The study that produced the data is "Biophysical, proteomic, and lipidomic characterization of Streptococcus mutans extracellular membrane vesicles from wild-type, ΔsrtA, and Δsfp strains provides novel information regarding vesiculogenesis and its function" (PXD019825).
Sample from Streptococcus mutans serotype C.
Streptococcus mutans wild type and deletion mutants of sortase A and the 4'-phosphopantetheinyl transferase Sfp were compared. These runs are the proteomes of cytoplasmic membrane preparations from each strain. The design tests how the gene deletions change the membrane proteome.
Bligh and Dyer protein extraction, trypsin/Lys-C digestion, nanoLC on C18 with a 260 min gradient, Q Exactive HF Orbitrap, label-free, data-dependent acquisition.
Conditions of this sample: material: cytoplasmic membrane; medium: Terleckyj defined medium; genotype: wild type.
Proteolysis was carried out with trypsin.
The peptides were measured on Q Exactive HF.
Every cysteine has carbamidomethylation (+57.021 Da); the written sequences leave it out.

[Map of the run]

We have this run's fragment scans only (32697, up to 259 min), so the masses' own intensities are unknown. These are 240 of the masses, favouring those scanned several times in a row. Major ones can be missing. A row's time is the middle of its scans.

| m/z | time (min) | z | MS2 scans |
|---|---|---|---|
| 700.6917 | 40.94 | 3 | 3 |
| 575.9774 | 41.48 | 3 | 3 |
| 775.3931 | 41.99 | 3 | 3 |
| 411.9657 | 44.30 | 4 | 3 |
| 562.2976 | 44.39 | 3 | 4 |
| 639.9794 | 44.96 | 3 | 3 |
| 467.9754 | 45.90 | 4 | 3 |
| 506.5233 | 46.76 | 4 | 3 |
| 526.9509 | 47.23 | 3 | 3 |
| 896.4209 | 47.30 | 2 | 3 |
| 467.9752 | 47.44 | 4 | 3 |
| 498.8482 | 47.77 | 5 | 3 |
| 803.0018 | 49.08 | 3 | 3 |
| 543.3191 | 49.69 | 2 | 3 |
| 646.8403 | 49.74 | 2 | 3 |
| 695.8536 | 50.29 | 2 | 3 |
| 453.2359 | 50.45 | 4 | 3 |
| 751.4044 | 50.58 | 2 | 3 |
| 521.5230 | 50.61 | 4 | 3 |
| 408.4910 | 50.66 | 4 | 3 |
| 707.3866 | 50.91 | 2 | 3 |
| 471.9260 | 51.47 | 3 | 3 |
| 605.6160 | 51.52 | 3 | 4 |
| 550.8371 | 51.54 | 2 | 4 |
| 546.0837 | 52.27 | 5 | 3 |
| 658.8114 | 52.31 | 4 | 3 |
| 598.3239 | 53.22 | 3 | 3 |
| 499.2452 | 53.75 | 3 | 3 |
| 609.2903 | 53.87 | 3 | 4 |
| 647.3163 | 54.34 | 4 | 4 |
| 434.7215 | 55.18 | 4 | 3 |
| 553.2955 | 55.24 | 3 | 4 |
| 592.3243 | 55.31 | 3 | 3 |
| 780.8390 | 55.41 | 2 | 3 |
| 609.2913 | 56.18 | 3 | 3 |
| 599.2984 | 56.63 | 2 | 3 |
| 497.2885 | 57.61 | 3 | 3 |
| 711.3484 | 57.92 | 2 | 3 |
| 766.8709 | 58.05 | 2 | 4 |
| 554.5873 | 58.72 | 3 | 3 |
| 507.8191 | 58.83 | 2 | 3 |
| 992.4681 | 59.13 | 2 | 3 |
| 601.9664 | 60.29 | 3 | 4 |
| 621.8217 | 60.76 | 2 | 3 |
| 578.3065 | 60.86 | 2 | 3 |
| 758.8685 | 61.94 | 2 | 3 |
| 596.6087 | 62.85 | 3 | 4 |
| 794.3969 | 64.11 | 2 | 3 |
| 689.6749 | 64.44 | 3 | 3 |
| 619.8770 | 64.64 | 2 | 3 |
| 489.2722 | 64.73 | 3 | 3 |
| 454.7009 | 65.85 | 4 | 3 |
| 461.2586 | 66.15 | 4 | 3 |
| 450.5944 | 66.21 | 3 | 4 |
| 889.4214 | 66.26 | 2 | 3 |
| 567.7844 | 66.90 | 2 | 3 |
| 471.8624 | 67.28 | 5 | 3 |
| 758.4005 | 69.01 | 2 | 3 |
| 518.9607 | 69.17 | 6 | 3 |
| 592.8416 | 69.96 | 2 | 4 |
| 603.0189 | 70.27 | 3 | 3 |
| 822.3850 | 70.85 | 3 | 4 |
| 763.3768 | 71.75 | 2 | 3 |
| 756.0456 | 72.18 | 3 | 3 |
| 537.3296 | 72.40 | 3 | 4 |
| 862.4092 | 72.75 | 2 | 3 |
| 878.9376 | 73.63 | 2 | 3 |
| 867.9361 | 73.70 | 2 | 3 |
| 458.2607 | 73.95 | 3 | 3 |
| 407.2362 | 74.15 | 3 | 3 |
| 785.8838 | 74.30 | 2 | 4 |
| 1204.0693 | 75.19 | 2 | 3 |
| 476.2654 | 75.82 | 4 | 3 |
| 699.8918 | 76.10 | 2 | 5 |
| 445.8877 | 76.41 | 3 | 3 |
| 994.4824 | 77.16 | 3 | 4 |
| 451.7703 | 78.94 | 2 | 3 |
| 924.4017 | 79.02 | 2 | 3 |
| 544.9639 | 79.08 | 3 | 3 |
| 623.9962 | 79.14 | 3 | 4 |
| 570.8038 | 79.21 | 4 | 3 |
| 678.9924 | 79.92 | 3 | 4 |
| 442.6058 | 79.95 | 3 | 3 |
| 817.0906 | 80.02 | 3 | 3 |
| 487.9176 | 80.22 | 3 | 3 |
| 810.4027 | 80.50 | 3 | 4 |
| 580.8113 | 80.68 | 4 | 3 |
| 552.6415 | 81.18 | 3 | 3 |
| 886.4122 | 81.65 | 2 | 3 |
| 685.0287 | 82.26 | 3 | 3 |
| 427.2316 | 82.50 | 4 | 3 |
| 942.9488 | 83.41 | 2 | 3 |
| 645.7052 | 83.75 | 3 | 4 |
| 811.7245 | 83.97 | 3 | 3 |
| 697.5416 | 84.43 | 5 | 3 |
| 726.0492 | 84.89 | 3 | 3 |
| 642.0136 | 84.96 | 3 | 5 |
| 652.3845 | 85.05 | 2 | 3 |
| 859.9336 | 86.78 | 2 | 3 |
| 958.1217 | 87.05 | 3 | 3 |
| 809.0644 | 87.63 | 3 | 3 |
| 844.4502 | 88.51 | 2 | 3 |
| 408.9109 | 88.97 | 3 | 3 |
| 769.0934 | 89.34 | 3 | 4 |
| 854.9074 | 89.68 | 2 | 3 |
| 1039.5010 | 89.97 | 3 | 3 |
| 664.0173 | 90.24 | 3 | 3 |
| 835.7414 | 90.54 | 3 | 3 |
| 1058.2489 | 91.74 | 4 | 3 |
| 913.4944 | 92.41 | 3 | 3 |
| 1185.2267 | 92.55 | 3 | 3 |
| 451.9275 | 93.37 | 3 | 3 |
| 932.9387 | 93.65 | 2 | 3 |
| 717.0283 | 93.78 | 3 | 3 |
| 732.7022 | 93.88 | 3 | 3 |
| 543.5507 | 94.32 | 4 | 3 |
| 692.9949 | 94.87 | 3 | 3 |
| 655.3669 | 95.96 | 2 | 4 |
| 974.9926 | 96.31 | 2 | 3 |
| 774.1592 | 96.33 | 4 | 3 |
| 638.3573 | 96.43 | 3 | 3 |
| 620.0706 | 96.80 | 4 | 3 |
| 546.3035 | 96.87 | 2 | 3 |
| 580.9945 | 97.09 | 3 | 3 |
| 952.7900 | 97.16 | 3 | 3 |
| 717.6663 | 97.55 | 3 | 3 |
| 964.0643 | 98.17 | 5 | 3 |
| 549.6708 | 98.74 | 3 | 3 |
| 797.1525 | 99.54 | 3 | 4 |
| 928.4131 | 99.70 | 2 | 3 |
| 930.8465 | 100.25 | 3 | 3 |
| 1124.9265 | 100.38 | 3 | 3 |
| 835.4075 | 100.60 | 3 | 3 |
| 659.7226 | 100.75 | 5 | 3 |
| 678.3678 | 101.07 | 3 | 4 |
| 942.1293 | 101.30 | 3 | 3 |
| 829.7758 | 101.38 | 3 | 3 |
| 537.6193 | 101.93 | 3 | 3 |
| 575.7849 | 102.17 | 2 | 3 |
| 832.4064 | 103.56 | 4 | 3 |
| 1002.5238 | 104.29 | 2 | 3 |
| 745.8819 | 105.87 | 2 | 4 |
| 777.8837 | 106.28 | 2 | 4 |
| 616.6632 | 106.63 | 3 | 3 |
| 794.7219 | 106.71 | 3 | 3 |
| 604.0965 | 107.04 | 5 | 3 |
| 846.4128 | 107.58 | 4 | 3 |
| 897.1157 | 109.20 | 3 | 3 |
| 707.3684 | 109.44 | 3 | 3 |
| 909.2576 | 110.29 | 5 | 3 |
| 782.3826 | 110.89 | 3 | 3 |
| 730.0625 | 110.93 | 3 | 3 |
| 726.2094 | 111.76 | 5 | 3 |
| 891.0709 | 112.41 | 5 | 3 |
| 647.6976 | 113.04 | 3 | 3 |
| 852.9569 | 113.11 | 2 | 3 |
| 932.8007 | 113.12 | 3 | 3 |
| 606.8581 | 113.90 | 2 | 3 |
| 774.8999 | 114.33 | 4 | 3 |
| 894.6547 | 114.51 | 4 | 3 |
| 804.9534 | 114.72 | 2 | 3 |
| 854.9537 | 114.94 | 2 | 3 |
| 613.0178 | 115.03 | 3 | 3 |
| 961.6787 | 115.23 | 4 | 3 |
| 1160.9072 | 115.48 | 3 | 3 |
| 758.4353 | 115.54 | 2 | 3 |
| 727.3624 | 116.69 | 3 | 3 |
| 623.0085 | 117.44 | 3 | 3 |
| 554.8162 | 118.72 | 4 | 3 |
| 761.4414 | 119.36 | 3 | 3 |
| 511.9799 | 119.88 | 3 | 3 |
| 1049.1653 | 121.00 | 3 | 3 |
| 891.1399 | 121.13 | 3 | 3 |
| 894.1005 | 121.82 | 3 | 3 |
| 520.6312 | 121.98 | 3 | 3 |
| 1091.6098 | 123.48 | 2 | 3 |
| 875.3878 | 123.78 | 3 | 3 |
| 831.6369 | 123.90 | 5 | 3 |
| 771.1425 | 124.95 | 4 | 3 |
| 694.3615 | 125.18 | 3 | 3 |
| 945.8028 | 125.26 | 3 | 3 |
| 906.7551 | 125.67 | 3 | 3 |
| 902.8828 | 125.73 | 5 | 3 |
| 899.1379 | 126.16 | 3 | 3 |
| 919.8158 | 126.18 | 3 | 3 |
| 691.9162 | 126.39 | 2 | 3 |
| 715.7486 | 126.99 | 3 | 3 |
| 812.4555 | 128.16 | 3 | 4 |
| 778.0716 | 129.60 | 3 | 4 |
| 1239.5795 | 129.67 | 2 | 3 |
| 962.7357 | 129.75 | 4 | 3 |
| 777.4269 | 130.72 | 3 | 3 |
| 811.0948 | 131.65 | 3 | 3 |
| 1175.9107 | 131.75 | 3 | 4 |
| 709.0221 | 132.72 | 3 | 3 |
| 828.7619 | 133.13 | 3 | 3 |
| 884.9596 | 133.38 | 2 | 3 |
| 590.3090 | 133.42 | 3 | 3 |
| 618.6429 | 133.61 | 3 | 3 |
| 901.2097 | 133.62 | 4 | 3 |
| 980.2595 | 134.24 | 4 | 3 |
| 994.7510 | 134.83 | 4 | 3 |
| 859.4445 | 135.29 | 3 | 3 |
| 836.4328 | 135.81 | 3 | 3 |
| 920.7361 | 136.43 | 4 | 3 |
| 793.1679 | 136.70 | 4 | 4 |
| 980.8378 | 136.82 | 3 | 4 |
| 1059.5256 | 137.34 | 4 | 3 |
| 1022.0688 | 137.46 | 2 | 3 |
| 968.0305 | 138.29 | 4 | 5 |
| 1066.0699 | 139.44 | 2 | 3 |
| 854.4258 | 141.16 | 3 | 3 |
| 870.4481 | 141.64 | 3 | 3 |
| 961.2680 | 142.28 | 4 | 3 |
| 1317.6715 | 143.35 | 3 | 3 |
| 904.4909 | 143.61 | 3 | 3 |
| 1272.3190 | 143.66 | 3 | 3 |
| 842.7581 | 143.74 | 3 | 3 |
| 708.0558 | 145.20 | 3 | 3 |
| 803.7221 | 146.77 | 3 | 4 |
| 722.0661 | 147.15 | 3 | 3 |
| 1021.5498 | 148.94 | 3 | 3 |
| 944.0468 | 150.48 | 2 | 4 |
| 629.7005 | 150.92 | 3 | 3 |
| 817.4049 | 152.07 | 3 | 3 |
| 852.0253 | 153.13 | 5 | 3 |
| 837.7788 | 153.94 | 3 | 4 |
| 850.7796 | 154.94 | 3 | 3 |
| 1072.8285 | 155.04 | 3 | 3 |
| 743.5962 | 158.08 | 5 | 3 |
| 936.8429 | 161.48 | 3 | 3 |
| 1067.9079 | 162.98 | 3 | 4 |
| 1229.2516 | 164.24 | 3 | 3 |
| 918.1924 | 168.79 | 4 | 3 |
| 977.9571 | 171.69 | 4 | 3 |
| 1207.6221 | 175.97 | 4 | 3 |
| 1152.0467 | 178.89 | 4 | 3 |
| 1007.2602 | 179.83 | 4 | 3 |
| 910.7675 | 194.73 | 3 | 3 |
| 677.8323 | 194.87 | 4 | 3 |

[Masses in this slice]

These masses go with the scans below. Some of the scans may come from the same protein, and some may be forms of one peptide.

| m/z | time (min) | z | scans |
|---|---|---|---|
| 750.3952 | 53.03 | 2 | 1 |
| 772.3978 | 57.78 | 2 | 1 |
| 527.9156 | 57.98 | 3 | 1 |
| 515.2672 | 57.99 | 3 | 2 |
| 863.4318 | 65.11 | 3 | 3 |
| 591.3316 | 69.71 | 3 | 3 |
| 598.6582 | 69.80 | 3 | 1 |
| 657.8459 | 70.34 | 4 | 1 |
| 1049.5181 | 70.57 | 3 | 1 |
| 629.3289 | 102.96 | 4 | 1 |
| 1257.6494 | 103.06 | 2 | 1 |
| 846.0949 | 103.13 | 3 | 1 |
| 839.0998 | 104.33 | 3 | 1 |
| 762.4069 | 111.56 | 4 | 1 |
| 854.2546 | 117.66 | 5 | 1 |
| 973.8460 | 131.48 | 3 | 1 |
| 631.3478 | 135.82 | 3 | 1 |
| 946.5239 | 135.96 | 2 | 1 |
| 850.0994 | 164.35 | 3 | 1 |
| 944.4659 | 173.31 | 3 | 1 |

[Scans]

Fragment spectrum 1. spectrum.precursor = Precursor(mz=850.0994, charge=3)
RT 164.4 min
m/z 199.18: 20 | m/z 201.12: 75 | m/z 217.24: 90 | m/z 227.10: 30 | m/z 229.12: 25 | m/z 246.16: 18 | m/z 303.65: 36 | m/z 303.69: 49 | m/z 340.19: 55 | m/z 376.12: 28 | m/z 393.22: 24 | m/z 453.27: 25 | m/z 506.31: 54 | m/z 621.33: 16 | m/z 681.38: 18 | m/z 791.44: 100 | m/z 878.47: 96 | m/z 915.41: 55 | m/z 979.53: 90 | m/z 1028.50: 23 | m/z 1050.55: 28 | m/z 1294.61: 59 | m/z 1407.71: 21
Candidate: SLMEDPEIIILDEATSGLDLFAR
Conf.: very strong
Protein: Putative ABC transporter ATP-binding protein (abcX, P72477)
Marked peaks: b2 (201.12), int PE (227.10), int LD (229.12), y2 (246.16), int PEI (340.19), y3 (393.22), y4 (506.31), y5 (621.33), y7 (791.44), y8 (878.47), b8 (915.41), y9 (979.53), b9 (1028.50), y10 (1050.55), y12 (1294.61), y13 (1407.71)

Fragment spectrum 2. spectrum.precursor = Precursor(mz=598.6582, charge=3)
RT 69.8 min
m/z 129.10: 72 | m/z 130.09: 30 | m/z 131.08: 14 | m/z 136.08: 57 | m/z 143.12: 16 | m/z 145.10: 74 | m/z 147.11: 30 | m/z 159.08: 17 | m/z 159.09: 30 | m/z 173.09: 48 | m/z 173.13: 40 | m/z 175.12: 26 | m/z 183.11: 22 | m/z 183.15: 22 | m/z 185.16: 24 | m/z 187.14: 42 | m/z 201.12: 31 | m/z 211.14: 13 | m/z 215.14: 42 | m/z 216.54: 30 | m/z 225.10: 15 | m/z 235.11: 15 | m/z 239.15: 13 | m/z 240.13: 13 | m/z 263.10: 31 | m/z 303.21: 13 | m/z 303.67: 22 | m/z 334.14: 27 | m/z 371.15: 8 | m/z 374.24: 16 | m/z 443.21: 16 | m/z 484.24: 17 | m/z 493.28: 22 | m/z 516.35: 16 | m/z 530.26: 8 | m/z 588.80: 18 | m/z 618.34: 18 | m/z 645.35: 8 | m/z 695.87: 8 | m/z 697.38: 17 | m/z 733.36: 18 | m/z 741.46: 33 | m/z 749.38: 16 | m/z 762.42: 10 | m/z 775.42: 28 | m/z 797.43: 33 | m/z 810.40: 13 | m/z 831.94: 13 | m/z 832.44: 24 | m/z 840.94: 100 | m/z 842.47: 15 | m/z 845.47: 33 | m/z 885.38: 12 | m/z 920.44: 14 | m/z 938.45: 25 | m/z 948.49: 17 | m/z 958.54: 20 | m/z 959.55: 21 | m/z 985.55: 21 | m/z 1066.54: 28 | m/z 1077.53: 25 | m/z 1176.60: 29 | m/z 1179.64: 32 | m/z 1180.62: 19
Candidate: ISAETIIKEQGLDNLK and a sodium ion in place of a proton (+21.982 Da), position not fixed by the fragments
Conf.: strong
Protein: Amino acid ABC transporter substrate-binding protein (IGS65_008915, A0AAX1K2E1)
Marked peaks: y1-H2O (129.10), y1-NH3 (130.09), y1 (147.11), a2 (173.13), b2-H2O (183.11), b2 (201.12), y5-H2O++ (303.67), y3 (374.24), b5-H2O (484.24), b9++ (493.28), y12++ (697.38), y14++ (797.43), y15-H2O++ (831.94), y15-NH3++ (832.44), y15++ (840.94), y8-H2O (920.44), y8 (938.45), b9 (985.55), y9 (1066.54), y10 (1179.64)

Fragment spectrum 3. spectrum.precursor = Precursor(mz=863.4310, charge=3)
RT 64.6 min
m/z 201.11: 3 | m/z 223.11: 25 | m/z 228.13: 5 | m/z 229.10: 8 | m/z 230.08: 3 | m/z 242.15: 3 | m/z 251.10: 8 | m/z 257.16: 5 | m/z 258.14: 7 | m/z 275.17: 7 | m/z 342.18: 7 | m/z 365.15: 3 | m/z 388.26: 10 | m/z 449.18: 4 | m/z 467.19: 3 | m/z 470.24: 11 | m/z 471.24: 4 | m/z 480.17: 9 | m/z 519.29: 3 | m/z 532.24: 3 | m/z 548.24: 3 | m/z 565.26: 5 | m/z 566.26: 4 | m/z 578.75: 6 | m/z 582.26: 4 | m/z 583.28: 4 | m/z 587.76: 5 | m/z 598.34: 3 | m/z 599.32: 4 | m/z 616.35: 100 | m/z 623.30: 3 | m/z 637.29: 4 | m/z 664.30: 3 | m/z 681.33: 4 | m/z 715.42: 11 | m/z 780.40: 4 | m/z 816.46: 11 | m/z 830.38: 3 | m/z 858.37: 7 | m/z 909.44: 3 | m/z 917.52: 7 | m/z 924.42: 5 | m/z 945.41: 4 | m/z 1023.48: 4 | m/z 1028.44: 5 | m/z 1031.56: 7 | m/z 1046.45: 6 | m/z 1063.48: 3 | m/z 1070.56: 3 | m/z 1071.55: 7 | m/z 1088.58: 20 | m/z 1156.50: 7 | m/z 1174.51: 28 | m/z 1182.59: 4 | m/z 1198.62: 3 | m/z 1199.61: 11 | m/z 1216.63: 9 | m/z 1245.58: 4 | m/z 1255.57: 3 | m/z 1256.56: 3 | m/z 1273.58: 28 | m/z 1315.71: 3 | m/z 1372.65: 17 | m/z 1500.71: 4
Candidate: SYNDIAGHSTQVVQGNTTVPMLQK
Conf.: very strong
Protein: Amino acid ABC transporter substrate-binding protein (IGS65_008915, A0AAX1K2E1)
Marked peaks: int PM-CO (201.11), a2 (223.11), int QV (228.13), int PM (229.10), int ND (230.08), int LQ (242.15), b2 (251.10), y2-H2O (257.16), y2-NH3 (258.14), y2 (275.17), int PML (342.18), b3 (365.15), y3 (388.26), int PMLQ (470.24), b4 (480.17), y4 (519.29), b11-H2O++ (578.75), b11++ (587.76), y5-NH3 (599.32), y5 (616.35), b12++ (637.29), y6 (715.42), y7 (816.46), a8 (830.38), b8 (858.37), y8 (917.52), b9 (945.41), b10-H2O (1028.44), y9 (1031.56), b10 (1046.45), y10-H2O (1070.56), y10-NH3 (1071.55), y10 (1088.58), b11-H2O (1156.50), b11 (1174.51), y11-H2O (1198.62), y11-NH3 (1199.61), y11 (1216.63), a12 (1245.58), b12-H2O (1255.57), b12-NH3 (1256.56), b12 (1273.58), y12 (1315.71), b13 (1372.65), b14 (1500.71)

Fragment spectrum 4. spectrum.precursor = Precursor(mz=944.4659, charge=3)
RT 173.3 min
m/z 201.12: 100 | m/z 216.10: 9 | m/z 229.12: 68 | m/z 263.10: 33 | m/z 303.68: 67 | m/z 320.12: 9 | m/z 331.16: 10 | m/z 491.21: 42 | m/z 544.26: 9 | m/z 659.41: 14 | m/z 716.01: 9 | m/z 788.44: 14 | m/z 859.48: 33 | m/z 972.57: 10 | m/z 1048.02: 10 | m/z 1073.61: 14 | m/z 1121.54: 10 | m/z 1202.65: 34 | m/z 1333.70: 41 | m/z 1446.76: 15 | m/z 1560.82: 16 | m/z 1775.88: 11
Candidate: DLFDVFDGFSQNLMETLAEAEALKK
Conf.: very strong
Protein: Replication initiation control protein YabA (yabA, Q8DSU9)
Marked peaks: a2 (201.12), int SQ (216.10), b2 (229.12), int FD (263.10), int FDG (320.12), b4 (491.21), y6 (659.41), y7 (788.44), y8 (859.48), y9 (972.57), y19++ (1048.02), y10 (1073.61), y20++ (1121.54), y11 (1202.65), y12 (1333.70), y13 (1446.76), y14 (1560.82), y16 (1775.88)

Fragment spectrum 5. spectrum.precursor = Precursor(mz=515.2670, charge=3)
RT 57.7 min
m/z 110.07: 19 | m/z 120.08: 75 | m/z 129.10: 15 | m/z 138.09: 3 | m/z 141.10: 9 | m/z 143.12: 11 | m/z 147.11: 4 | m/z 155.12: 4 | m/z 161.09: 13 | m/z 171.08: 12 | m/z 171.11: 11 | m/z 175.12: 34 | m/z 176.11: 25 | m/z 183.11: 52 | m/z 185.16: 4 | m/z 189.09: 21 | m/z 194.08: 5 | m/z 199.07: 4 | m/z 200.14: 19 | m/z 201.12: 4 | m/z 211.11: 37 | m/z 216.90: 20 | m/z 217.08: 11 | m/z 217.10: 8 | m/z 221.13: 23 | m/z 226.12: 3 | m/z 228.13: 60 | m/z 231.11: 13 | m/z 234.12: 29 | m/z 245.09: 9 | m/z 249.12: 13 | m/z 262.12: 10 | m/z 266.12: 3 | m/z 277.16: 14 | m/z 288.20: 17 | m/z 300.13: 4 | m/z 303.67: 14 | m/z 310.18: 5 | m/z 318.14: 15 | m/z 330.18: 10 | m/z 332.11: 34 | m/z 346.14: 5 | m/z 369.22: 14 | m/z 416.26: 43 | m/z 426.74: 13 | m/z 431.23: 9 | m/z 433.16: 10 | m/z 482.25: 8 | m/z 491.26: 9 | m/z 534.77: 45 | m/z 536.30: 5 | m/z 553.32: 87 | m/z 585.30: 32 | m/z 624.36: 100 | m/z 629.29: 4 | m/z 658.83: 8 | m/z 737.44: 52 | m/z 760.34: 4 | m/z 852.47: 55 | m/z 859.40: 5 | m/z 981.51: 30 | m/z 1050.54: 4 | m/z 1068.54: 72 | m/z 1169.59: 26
Candidate: LNFTSEDLAHQIR
Conf.: very strong
Protein: Amino acid ABC transporter substrate-binding protein (IGS65_008915, A0AAX1K2E1)
Marked peaks: immonium H (110.07), immonium F (120.08), int TS-CO (161.09), int TS-H2O (171.08), y1 (175.12), int TS (189.09), int SE-H2O (199.07), a2 (200.14), b2-NH3 (211.11), int SE (217.08), int FT-CO (221.13), b2 (228.13), int FT-H2O (231.11), int NF-CO (234.12), int FT (249.12), int NF (262.12), int HQ (266.12), y4++ (277.16), y2 (288.20), int SED (332.11), y6++ (369.22), y3 (416.26), y7++ (426.74), int TSED (433.16), y8-H2O++ (482.25), y8++ (491.26), y9++ (534.77), y4-NH3 (536.30), y4 (553.32), y10++ (585.30), y5 (624.36), y11++ (658.83), y6 (737.44), y7 (852.47), y8 (981.51), y9-H2O (1050.54), y9 (1068.54), y10 (1169.59)

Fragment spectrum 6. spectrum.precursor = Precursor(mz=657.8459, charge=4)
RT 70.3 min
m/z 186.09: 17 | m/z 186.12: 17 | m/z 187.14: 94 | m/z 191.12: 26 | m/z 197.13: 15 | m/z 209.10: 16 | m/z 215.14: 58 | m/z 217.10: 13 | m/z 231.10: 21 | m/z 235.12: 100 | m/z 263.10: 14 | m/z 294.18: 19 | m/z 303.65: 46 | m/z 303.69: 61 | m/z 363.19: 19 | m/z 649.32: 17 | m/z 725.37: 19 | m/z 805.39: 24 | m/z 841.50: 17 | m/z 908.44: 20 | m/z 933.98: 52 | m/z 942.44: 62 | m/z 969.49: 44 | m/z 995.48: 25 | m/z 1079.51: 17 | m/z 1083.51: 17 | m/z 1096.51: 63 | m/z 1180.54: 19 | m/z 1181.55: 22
Candidate: ITELPHAPTILYVTHHAEEITDK
Conf.: strong
Protein: Putative ABC transporter ATP-binding protein (abcX, P72477)
Marked peaks: a2 (187.14), b2-H2O (197.13), int HA (209.10), b2 (215.14), int TE (231.10), y3 (363.19), y7 (805.39), y16++ (933.98), y8 (942.44), y17++ (969.49), y9 (1079.51), y10 (1180.54), y10 M+1 (1181.55)

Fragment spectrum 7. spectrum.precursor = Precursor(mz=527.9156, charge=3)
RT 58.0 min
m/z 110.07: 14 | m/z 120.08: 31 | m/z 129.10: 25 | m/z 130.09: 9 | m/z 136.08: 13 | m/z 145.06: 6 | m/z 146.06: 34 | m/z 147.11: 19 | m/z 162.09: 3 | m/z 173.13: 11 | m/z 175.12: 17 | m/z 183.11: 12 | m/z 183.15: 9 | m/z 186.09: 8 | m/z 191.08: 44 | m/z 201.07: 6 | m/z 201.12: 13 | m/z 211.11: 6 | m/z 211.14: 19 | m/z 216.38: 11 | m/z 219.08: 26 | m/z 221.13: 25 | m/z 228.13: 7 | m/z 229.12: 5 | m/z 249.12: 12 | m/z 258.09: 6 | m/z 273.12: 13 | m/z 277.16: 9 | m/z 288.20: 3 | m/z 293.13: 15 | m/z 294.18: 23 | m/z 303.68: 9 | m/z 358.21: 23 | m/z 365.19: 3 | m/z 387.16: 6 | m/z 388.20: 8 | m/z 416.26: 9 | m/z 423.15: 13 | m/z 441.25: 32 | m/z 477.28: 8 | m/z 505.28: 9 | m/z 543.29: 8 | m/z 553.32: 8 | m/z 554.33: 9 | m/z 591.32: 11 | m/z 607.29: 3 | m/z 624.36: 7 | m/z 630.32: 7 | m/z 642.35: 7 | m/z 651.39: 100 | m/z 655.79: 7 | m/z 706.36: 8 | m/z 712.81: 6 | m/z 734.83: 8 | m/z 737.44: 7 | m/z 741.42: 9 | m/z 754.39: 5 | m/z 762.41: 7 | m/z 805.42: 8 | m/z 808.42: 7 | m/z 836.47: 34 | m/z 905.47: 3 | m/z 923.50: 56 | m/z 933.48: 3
Candidate: LNFTSEDLAHQIR, carrying a calcium ion in place of two protons (+37.947 Da) at an undetermined site
Conf.: weak
Protein: Amino acid ABC transporter substrate-binding protein (IGS65_008915, A0AAX1K2E1), if the peptide is right
Marked peaks: immonium H (110.07), immonium F (120.08), y1 (175.12), b2-NH3 (211.11), b2 (228.13), y4++ (277.16), y2 (288.20), y3 (416.26), y4 (553.32), y5 (624.36), y12++ (734.83), y6 (737.44)

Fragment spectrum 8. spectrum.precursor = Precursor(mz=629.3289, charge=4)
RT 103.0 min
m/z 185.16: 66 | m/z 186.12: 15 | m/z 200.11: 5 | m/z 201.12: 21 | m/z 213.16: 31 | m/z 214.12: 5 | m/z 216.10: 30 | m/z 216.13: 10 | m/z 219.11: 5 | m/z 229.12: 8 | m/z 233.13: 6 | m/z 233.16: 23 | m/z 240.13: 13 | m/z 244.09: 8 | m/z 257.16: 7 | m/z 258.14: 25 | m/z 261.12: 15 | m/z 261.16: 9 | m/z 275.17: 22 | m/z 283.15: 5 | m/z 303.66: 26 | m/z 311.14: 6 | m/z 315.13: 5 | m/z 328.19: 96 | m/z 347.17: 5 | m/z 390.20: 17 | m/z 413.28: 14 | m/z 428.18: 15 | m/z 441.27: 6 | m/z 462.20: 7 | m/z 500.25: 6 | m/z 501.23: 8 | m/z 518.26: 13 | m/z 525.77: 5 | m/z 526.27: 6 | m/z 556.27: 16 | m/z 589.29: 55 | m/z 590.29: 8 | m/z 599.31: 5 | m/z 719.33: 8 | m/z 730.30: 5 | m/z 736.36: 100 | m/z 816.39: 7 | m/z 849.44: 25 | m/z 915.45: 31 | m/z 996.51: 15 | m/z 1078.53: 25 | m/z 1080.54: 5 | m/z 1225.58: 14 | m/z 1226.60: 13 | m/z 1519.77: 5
Candidate: VIDLPSDQKPYVYFIFAQDQK
Conf.: very strong
Protein: Amino acid ABC transporter substrate-binding protein (IGS65_008915, A0AAX1K2E1)
Marked peaks: a2 (185.16), int ID-CO (201.12), b2 (213.16), int FA (219.11), int ID (229.12), int PY-CO (233.13), int FI-CO (233.16), int DQ (244.09), y2-H2O (257.16), y2-NH3 (258.14), int PY (261.12), int FI (261.16), y2 (275.17), int YF (311.14), int AQD (315.13), b3 (328.19), int FAQ (347.17), y3 (390.20), a4 (413.28), int PSDQ (428.18), b4 (441.27), int FAQD (462.20), y4-H2O (500.25), y4-NH3 (501.23), y4 (518.26), int PSDQK (556.27), y5 (589.29), y6-NH3 (719.33), y6 (736.36), y7 (849.44), y8 (996.51)

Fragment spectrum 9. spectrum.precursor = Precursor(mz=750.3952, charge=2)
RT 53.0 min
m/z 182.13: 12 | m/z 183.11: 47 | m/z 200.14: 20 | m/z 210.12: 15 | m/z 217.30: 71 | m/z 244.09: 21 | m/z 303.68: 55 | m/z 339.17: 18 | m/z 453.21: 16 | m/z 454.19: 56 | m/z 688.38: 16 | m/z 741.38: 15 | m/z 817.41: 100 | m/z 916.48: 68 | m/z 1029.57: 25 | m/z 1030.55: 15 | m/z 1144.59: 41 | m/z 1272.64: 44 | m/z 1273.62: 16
Candidate: QVQDLVEQNASLR
Conf.: very strong
Protein: Replication initiation control protein YabA (yabA, Q8DSU9)
Marked peaks: a2 (200.14), b2-H2O (210.12), int QD (244.09), b3-NH3 (339.17), b4-H2O (453.21), b4-NH3 (454.19), y6 (688.38), precursor-H2O++ (741.38), y7 (817.41), y8 (916.48), y9 (1029.57), y10 (1144.59), y11 (1272.64)

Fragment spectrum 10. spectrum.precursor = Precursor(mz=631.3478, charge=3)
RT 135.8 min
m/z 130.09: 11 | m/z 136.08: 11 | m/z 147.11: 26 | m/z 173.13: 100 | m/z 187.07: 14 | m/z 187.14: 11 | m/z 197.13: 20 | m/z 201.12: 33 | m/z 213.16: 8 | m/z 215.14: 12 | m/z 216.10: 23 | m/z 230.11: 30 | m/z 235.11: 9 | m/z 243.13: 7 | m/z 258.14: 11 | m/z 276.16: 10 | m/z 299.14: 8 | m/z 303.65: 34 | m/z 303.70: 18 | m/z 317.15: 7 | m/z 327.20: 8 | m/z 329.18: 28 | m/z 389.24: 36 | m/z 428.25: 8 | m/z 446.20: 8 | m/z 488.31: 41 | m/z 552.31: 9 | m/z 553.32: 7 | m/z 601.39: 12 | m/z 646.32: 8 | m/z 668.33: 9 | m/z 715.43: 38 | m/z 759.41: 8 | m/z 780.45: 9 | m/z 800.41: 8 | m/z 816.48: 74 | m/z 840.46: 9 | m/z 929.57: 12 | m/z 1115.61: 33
Candidate: SITQSFIGEITNIVLEK
Conf.: very strong
Protein: Lactose phosphotransferase system repressor (lacR, P26422)
Marked peaks: y1-NH3 (130.09), y1 (147.11), a2 (173.13), int GE (187.07), int IT-CO (187.14), int IT-H2O (197.13), b2 (201.12), int IV (213.16), int IT (215.14), int QS (216.10), int TQ (230.11), int SF (235.11), int EI (243.13), y2-H2O (258.14), y2 (276.16), int TQS-H2O (299.14), int TQS (317.15), int NIV (327.20), int ITN (329.18), y3 (389.24), int TNIV (428.25), y4 (488.31), y5 (601.39), b6-H2O (646.32), y6 (715.43), b7-H2O (759.41), y7 (816.48), y8 (929.57)

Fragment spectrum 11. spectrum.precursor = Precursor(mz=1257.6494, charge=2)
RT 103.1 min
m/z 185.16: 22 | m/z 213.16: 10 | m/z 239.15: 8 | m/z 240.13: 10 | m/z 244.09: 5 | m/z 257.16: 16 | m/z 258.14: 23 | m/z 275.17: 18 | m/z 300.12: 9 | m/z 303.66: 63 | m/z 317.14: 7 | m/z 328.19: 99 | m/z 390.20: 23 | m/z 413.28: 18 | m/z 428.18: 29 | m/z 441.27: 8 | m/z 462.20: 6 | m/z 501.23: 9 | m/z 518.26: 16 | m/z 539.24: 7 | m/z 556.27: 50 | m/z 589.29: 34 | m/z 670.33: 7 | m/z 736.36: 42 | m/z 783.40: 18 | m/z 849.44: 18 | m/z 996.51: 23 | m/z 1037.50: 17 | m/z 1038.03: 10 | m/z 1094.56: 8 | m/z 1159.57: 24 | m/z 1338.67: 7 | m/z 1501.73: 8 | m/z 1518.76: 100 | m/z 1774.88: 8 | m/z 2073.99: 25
Same neutral mass as scan 8, in a different charge state and at about the same time. Shared peaks include scan 8's b4, y2, y3, y4, y5, y6, y7 and y8.
Candidate: VIDLPSDQKPYVYFIFAQDQK
Conf.: very strong
Protein: Amino acid ABC transporter substrate-binding protein (IGS65_008915, A0AAX1K2E1)
Marked peaks: a2 (185.16), b2 (213.16), int DQ (244.09), y2-H2O (257.16), y2-NH3 (258.14), y2 (275.17), int PSD (300.12), b3 (328.19), y3 (390.20), a4 (413.28), int PSDQ (428.18), b4 (441.27), int FAQD (462.20), y4-NH3 (501.23), y4 (518.26), int PSDQK (556.27), y5 (589.29), y6 (736.36), int PYVYFI (783.40), y7 (849.44), y8 (996.51), y17++ (1037.50), y9 (1159.57), b12-NH3 (1338.67), b13-NH3 (1501.73), b13 (1518.76), y17 (2073.99)

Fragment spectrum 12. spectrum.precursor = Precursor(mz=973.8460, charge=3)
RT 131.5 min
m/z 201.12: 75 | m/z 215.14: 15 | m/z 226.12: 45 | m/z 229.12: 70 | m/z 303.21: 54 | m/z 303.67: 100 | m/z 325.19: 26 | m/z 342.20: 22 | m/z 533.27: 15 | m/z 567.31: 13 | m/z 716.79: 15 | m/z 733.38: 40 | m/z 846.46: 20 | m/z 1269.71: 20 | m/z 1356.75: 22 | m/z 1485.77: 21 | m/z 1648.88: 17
Candidate: DIITPQVLENFYESPVNIISIDDKR isolated at M+1
Conf.: strong
Protein: Putative ABC transporter ATP-binding protein (abcX, P72477)
Marked peaks: a2 (201.12), int IT (215.14), int PQ (226.12), b2 (229.12), y2 (303.21), int PQV (325.19), b3 (342.20), y4 (533.27), int PQVLE (567.31), y6 (733.38), y7 (846.46), y11 (1269.71), y12 (1356.75), y13 (1485.77), y14 (1648.88)

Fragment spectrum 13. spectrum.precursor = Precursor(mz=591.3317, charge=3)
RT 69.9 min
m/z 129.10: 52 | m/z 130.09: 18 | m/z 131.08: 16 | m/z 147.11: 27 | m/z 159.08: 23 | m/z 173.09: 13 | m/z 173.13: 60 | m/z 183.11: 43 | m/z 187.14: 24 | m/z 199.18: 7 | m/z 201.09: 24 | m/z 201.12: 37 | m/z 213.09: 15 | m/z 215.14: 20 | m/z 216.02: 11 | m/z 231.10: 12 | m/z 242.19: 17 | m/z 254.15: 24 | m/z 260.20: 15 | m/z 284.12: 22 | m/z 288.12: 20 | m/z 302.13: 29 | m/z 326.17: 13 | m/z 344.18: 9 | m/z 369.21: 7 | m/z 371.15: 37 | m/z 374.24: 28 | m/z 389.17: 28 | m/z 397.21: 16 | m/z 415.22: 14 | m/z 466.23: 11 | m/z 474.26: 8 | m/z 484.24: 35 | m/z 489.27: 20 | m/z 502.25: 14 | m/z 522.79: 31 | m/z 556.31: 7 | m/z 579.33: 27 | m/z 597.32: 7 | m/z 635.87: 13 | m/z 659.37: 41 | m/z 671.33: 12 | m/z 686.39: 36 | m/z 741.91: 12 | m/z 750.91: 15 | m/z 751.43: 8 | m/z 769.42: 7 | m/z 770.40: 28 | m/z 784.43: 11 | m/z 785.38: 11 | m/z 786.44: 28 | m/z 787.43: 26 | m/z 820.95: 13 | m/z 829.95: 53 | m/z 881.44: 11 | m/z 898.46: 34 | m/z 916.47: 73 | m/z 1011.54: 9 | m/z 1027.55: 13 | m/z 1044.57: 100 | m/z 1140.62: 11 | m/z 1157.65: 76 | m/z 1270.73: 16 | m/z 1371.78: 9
Relative to scan 2, the neutral mass is about 21.98 Da lighter. The peaks in common include that scan's b2, y1 and y3. Shifted by that mass, divided by the ion's charge: scan 2's y8 to 916.47, y9 to 1044.57, y10 to 1157.65, y12++ to 686.39, y14++ to 786.44.
Candidate: ISAETIIKEQGLDNLK
Conf.: very strong
Protein: Amino acid ABC transporter substrate-binding protein (IGS65_008915, A0AAX1K2E1)
Marked peaks: y1-H2O (129.10), y1-NH3 (130.09), int SA-CO (131.08), y1 (147.11), int SA (159.08), int AE-CO (173.09), a2 (173.13), b2-H2O (183.11), int TI-CO (187.14), int AE (201.09), b2 (201.12), int ET-H2O (213.09), int TI (215.14), int ET (231.10), y2-H2O (242.19), b3-H2O (254.15), y2 (260.20), int AET-H2O (284.12), int SAE (288.12), int AET (302.13), int ETI-H2O (326.17), int ETI (344.18), y3 (374.24), int SAET (389.17), int AETI (415.22), a5 (474.26), b5-H2O (484.24), y4 (489.27), b5 (502.25), y9++ (522.79), y10++ (579.33), b6-H2O (597.32), y11++ (635.87), y6 (659.37), y12++ (686.39), y13-H2O++ (741.91), y13++ (750.91), y7-H2O (769.42), y7-NH3 (770.40), y14++ (786.44), y7 (787.43), y15-H2O++ (820.95), y15++ (829.95), y8-H2O (898.46), y8 (916.47), y9-NH3 (1027.55), y9 (1044.57), y10-NH3 (1140.62), y10 (1157.65), y11 (1270.73), y12 (1371.78)

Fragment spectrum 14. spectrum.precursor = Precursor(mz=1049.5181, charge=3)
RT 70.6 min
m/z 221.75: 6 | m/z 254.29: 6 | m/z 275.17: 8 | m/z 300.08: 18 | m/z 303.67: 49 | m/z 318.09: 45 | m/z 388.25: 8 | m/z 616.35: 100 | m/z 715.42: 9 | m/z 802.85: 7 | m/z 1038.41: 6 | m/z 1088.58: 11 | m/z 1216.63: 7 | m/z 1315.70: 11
Compared with scan 3, this peptide measures about 558.26 Da heavier. Recurring here: that scan's y2, y3, y5, y6, y10, y11 and y12.
Candidate: DSDIKSYNDIAGHSTQVVQGNTTVPMLQK
Conf.: strong
Protein: Amino acid ABC transporter substrate-binding protein (IGS65_008915, A0AAX1K2E1)
Marked peaks: y2 (275.17), b3-H2O (300.08), b3 (318.09), y3 (388.25), y5 (616.35), y6 (715.42), b15++ (802.85), y10 (1088.58), y11 (1216.63), y12 (1315.70)

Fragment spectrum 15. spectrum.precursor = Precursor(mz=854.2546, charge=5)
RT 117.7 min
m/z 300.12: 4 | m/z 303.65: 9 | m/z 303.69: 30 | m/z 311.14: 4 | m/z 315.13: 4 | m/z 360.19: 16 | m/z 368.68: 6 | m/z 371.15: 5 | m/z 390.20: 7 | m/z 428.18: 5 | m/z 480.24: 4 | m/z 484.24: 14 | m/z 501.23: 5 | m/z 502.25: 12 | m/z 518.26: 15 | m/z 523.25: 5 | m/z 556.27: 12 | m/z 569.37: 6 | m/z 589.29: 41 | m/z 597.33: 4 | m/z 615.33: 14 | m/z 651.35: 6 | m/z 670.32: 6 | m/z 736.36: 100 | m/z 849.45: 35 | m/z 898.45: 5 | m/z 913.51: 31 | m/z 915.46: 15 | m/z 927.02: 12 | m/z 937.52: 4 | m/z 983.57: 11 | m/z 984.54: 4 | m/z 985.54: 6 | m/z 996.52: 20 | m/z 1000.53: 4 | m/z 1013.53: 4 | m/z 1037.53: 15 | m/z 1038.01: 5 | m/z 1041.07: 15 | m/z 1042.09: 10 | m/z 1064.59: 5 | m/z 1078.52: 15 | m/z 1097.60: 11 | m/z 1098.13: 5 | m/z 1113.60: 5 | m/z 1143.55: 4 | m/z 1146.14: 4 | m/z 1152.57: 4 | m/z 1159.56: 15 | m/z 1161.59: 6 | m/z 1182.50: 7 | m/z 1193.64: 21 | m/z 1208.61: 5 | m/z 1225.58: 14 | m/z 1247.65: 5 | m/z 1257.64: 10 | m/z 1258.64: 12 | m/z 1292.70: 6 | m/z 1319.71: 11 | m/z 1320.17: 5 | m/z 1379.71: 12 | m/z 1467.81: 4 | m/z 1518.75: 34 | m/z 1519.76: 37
Compared with scan 8, the neutral mass is about 1752.95 Da heavier. Recurring here: scan 8's y3, y4, y5, y6, y7 and y8.
Candidate: ISAETIIKEQGLDNLKVIDLPSDQKPYVYFIFAQDQK
Conf.: very strong
Protein: Amino acid ABC transporter substrate-binding protein (IGS65_008915, A0AAX1K2E1)
Marked peaks: int PSD (300.12), int YF (311.14), int EQG (315.13), int PYV (360.19), y6++ (368.68), y3 (390.20), b5-H2O (484.24), y4-NH3 (501.23), b5 (502.25), y4 (518.26), int PYVY (523.25), y5 (589.29), b6-H2O (597.33), b6 (615.33), y6 (736.36), y7 (849.45), b17++ (927.02), b18++ (983.57), b9 (985.54), y8 (996.52), y17++ (1037.53), b19++ (1041.07), b20++ (1097.60), b10 (1113.60), b21++ (1146.14), y9 (1159.56), y21++ (1257.64), y10 (1258.64), y12 (1518.75), y12 M+1 (1519.76)

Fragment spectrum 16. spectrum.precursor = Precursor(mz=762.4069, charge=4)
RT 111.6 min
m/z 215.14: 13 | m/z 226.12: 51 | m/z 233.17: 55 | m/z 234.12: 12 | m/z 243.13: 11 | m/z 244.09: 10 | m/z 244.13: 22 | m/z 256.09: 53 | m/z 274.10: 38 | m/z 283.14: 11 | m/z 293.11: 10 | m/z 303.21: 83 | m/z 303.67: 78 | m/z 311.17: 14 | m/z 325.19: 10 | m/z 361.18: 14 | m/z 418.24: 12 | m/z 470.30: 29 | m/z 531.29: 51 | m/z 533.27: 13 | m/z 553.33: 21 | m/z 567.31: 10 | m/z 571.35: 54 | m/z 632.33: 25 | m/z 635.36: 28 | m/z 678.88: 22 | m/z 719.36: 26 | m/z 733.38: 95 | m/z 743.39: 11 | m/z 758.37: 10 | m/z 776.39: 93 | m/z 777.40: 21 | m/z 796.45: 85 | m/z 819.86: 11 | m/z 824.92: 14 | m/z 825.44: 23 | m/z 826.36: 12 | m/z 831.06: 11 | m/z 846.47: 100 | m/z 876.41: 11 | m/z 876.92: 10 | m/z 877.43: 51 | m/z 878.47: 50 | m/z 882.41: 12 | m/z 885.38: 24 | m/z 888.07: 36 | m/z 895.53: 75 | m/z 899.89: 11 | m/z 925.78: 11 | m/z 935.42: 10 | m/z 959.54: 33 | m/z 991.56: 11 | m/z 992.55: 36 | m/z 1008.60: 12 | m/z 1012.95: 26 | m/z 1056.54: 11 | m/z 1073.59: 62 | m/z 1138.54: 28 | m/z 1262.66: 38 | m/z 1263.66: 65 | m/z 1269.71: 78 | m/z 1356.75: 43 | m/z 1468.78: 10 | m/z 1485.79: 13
Candidate: KDIITPQVLENFYESPVNIISIDDKR
Conf.: very strong
Protein: Putative ABC transporter ATP-binding protein (abcX, P72477)
Marked peaks: int IT (215.14), b2-H2O (226.12), int LE (243.13), int EN (244.09), b2 (244.13), int YE (293.11), y2 (303.21), int PVN (311.17), int PQV (325.19), y3 (418.24), b4 (470.30), y4 (533.27), b5-H2O (553.33), int PQVLE (567.31), b5 (571.35), y11++ (635.36), y12++ (678.88), y6 (733.38), y13++ (743.39), b7 (796.45), y14++ (824.92), y7 (846.47), b8 (895.53), y8 (959.54), b9-NH3 (991.56), b9 (1008.60), y9 (1073.59), y11 (1269.71), y12 (1356.75), y13-NH3 (1468.78), y13 (1485.79)

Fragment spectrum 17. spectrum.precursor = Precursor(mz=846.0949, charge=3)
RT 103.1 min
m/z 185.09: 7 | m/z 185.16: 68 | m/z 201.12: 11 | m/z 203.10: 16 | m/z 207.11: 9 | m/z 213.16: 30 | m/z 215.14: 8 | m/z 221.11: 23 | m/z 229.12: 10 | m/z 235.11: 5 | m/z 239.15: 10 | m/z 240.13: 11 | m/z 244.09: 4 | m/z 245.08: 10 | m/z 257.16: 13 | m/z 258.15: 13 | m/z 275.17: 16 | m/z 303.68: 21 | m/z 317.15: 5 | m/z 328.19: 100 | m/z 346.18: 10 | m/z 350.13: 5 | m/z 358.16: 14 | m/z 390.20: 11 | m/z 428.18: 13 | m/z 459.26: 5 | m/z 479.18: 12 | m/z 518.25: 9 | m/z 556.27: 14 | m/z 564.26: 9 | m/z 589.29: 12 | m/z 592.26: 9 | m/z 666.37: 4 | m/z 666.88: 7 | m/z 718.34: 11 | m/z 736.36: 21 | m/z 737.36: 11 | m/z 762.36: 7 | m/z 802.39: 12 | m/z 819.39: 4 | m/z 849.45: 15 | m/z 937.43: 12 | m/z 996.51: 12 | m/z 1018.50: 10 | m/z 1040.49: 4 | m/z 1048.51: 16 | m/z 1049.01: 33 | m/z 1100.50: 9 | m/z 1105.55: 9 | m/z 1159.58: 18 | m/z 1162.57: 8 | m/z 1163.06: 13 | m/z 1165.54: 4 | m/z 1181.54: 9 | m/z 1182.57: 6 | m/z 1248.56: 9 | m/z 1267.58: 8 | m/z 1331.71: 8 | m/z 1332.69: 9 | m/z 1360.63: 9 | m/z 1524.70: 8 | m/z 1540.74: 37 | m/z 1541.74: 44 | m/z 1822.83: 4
Against scan 8, this peptide measures about 21.98 Da heavier. Shared peaks include that scan's b3, y2, y3, y4, y5, y6, y7 and y8.
Candidate: VIDLPSDQKPYVYFIFAQDQK + a sodium ion in place of a proton (+21.982 Da) (site open)
Conf.: strong
Protein: Amino acid ABC transporter substrate-binding protein (IGS65_008915, A0AAX1K2E1)
Marked peaks: int PS (185.09), a2 (185.16), int ID-CO (201.12), b2 (213.16), int ID (229.12), int QD (244.09), y2-H2O (257.16), y2-NH3 (258.15), y2 (275.17), b3 (328.19), y3 (390.20), y4 (518.25), y5 (589.29), y6-H2O (718.34), y6 (736.36), b7 (762.36), y7 (849.45), y8 (996.51), b9 (1018.50), y17++ (1048.51), y17++ M+1 (1049.01), y9 (1159.58), y19++ (1162.57), y19++ M+1 (1163.06), b13 (1540.74), b13 M+1 (1541.74)

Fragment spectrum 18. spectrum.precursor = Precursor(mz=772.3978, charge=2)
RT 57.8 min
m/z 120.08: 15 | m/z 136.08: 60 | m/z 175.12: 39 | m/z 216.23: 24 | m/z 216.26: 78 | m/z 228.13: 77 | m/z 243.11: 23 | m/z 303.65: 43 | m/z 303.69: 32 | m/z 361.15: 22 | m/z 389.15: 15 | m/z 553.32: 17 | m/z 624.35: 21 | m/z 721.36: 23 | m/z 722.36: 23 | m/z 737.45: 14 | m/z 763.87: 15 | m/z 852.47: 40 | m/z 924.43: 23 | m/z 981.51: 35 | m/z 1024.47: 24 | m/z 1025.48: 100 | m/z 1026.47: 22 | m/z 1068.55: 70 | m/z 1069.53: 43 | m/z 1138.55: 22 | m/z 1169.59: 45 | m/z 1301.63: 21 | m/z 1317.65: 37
Same neutral mass as scan 5, at another charge and at about the same time. The peaks in common include that scan's y1, y4, y5, y6, y7, y8, y9 and y10.
Candidate: LNFTSEDLAHQIR
Conf.: very strong
Protein: Amino acid ABC transporter substrate-binding protein (IGS65_008915, A0AAX1K2E1)
Marked peaks: immonium F (120.08), y1 (175.12), b2 (228.13), y4 (553.32), y5 (624.35), y6 (737.45), y7 (852.47), y8 (981.51), y9 (1068.55), y10 (1169.59)

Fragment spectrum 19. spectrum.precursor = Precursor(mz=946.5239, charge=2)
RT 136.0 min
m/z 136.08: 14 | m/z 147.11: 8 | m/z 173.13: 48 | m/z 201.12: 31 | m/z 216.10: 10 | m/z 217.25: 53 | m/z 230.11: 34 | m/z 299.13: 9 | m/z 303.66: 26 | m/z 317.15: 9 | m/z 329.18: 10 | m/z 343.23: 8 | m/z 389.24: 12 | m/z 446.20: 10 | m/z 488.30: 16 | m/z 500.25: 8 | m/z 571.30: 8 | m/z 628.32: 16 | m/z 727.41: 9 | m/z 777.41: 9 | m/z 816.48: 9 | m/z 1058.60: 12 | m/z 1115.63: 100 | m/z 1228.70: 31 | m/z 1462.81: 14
The same neutral mass as scan 10, at another charge and at about the same time. The peaks in common include scan 10's b2, y1, y3, y4 and y7.
Candidate: SITQSFIGEITNIVLEK
Conf.: very strong
Protein: Lactose phosphotransferase system repressor (lacR, P26422)
Marked peaks: y1 (147.11), a2 (173.13), b2 (201.12), int QS (216.10), int TQ (230.11), int ITN (329.18), y3 (389.24), y4 (488.30), b7 (777.41), y7 (816.48), y9 (1058.60), y10 (1115.63), y11 (1228.70), y13 (1462.81)

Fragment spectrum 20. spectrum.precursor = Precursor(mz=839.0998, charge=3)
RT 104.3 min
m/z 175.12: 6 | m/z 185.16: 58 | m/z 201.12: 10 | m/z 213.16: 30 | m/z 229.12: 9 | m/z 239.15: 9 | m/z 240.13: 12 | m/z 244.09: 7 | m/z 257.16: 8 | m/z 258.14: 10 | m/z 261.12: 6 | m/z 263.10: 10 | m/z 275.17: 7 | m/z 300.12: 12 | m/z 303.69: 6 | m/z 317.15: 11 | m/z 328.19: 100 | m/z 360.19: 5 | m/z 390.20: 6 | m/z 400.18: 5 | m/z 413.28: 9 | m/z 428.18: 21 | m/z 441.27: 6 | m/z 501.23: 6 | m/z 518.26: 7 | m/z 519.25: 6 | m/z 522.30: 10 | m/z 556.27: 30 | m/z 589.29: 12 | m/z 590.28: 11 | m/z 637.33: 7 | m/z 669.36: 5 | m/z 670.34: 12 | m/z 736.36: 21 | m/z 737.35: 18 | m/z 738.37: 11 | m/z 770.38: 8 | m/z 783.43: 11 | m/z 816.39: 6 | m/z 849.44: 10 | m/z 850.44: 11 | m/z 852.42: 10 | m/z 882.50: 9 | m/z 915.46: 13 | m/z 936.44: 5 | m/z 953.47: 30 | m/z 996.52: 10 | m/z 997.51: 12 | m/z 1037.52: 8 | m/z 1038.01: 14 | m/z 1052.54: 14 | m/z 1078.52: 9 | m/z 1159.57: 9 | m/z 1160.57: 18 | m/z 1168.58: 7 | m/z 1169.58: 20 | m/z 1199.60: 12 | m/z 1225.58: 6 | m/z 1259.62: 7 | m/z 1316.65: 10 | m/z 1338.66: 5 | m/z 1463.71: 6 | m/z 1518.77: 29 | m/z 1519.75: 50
Relative to scan 8, this peptide measures about 0.99 Da heavier. The peaks in common include that scan's b2, b3, b4, y2 and y3. Shifted by that mass: that scan's y4 to 519.25, y5 to 590.28, y6 to 737.35, y7 to 850.44, y8 to 997.51.
Candidate: VIDLPSDQKPYVYFIFAQ[Deamidated]DQK
Conf.: weak
Alternative assignments: VIDLPSDQKPYVYFIFAQDQK isolated at M+1 (very weak)
Protein: Amino acid ABC transporter substrate-binding protein (IGS65_008915, A0AAX1K2E1), if the peptide is right
Marked peaks, assuming the first: a2 (185.16), int ID-CO (201.12), b2 (213.16), int ID (229.12), int DQ (244.09), y2-H2O (257.16), y2-NH3 (258.14), int PY (261.12), y2 (275.17), int PSD (300.12), b3 (328.19), int PYV (360.19), y3 (390.20), a4 (413.28), int PSDQ (428.18), b4 (441.27), y4-H2O (501.23), y4 (519.25), int PSDQK (556.27), y5 (590.28), b12-H2O++ (669.36), y6 (737.35), y7 (850.44), b9 (996.52), y8 (997.51), y17++ (1038.01), y9 (1160.57), y20-H2O++ (1199.60), y10 (1259.62), b13 (1518.77), y12 (1519.75)

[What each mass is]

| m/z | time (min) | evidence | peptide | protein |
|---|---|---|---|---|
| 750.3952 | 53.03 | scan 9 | QVQDLVEQNASLR | yabA |
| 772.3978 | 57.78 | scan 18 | LNFTSEDLAHQIR | Amino acid ABC transporter substrate-binding protein (A0AAX1K2E1) |
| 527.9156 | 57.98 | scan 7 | LNFTSEDLAHQIR plus a calcium ion in place of two protons (+37.947 Da), site not determined (only a guess) | Amino acid ABC transporter substrate-binding protein (A0AAX1K2E1), if the peptide is right |
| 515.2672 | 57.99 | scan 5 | LNFTSEDLAHQIR | Amino acid ABC transporter substrate-binding protein (A0AAX1K2E1) |
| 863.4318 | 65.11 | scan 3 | SYNDIAGHSTQVVQGNTTVPMLQK | Amino acid ABC transporter substrate-binding protein (A0AAX1K2E1) |
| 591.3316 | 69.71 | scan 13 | ISAETIIKEQGLDNLK | Amino acid ABC transporter substrate-binding protein (A0AAX1K2E1) |
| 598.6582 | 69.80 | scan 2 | ISAETIIKEQGLDNLK with a sodium ion in place of a proton (+21.982 Da) (unlocalised) | Amino acid ABC transporter substrate-binding protein (A0AAX1K2E1) |
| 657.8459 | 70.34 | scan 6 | ITELPHAPTILYVTHHAEEITDK | abcX |
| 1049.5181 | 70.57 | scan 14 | DSDIKSYNDIAGHSTQVVQGNTTVPMLQK | Amino acid ABC transporter substrate-binding protein (A0AAX1K2E1) |
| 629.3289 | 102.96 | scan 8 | VIDLPSDQKPYVYFIFAQDQK | Amino acid ABC transporter substrate-binding protein (A0AAX1K2E1) |
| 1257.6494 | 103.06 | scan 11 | VIDLPSDQKPYVYFIFAQDQK | Amino acid ABC transporter substrate-binding protein (A0AAX1K2E1) |
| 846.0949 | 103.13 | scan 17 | VIDLPSDQKPYVYFIFAQDQK plus a sodium ion in place of a proton (+21.982 Da), site not determined | Amino acid ABC transporter substrate-binding protein (A0AAX1K2E1) |
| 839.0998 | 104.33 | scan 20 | VIDLPSDQKPYVYFIFAQ[Deamidated]DQK (uncertain) | Amino acid ABC transporter substrate-binding protein (A0AAX1K2E1), if the peptide is right |
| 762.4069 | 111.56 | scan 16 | KDIITPQVLENFYESPVNIISIDDKR | abcX |
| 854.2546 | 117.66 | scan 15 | ISAETIIKEQGLDNLKVIDLPSDQKPYVYFIFAQDQK | Amino acid ABC transporter substrate-binding protein (A0AAX1K2E1) |
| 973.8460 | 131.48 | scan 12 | DIITPQVLENFYESPVNIISIDDKR isolated at M+1 | abcX |
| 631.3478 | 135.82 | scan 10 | SITQSFIGEITNIVLEK | lacR |
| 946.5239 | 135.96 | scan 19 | SITQSFIGEITNIVLEK | lacR |
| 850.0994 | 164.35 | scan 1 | SLMEDPEIIILDEATSGLDLFAR | abcX |
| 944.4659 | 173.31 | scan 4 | DLFDVFDGFSQNLMETLAEAEALKK | yabA |

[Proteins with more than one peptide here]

- Scans 1, 6, 12 and 16: 4 peptides of Putative ABC transporter ATP-binding protein (abcX, P72477). These scans cover residues 155-177, 187-209 and 228-253 of its 260 residues.
- Scans 2, 3, 5, 8, 11, 13, 14, 15, 17 and 18: 6 peptides of Amino acid ABC transporter substrate-binding protein (IGS65_008915, A0AAX1K2E1). These scans cover residues 125-153, 165-177 and 192-228 of its 267 residues. Scans 7 and 20 may belong here too.
- Scans 4 and 9: 2 peptides of Replication initiation control protein YabA (yabA, Q8DSU9). These scans cover residues 5-42 of its 110 residues.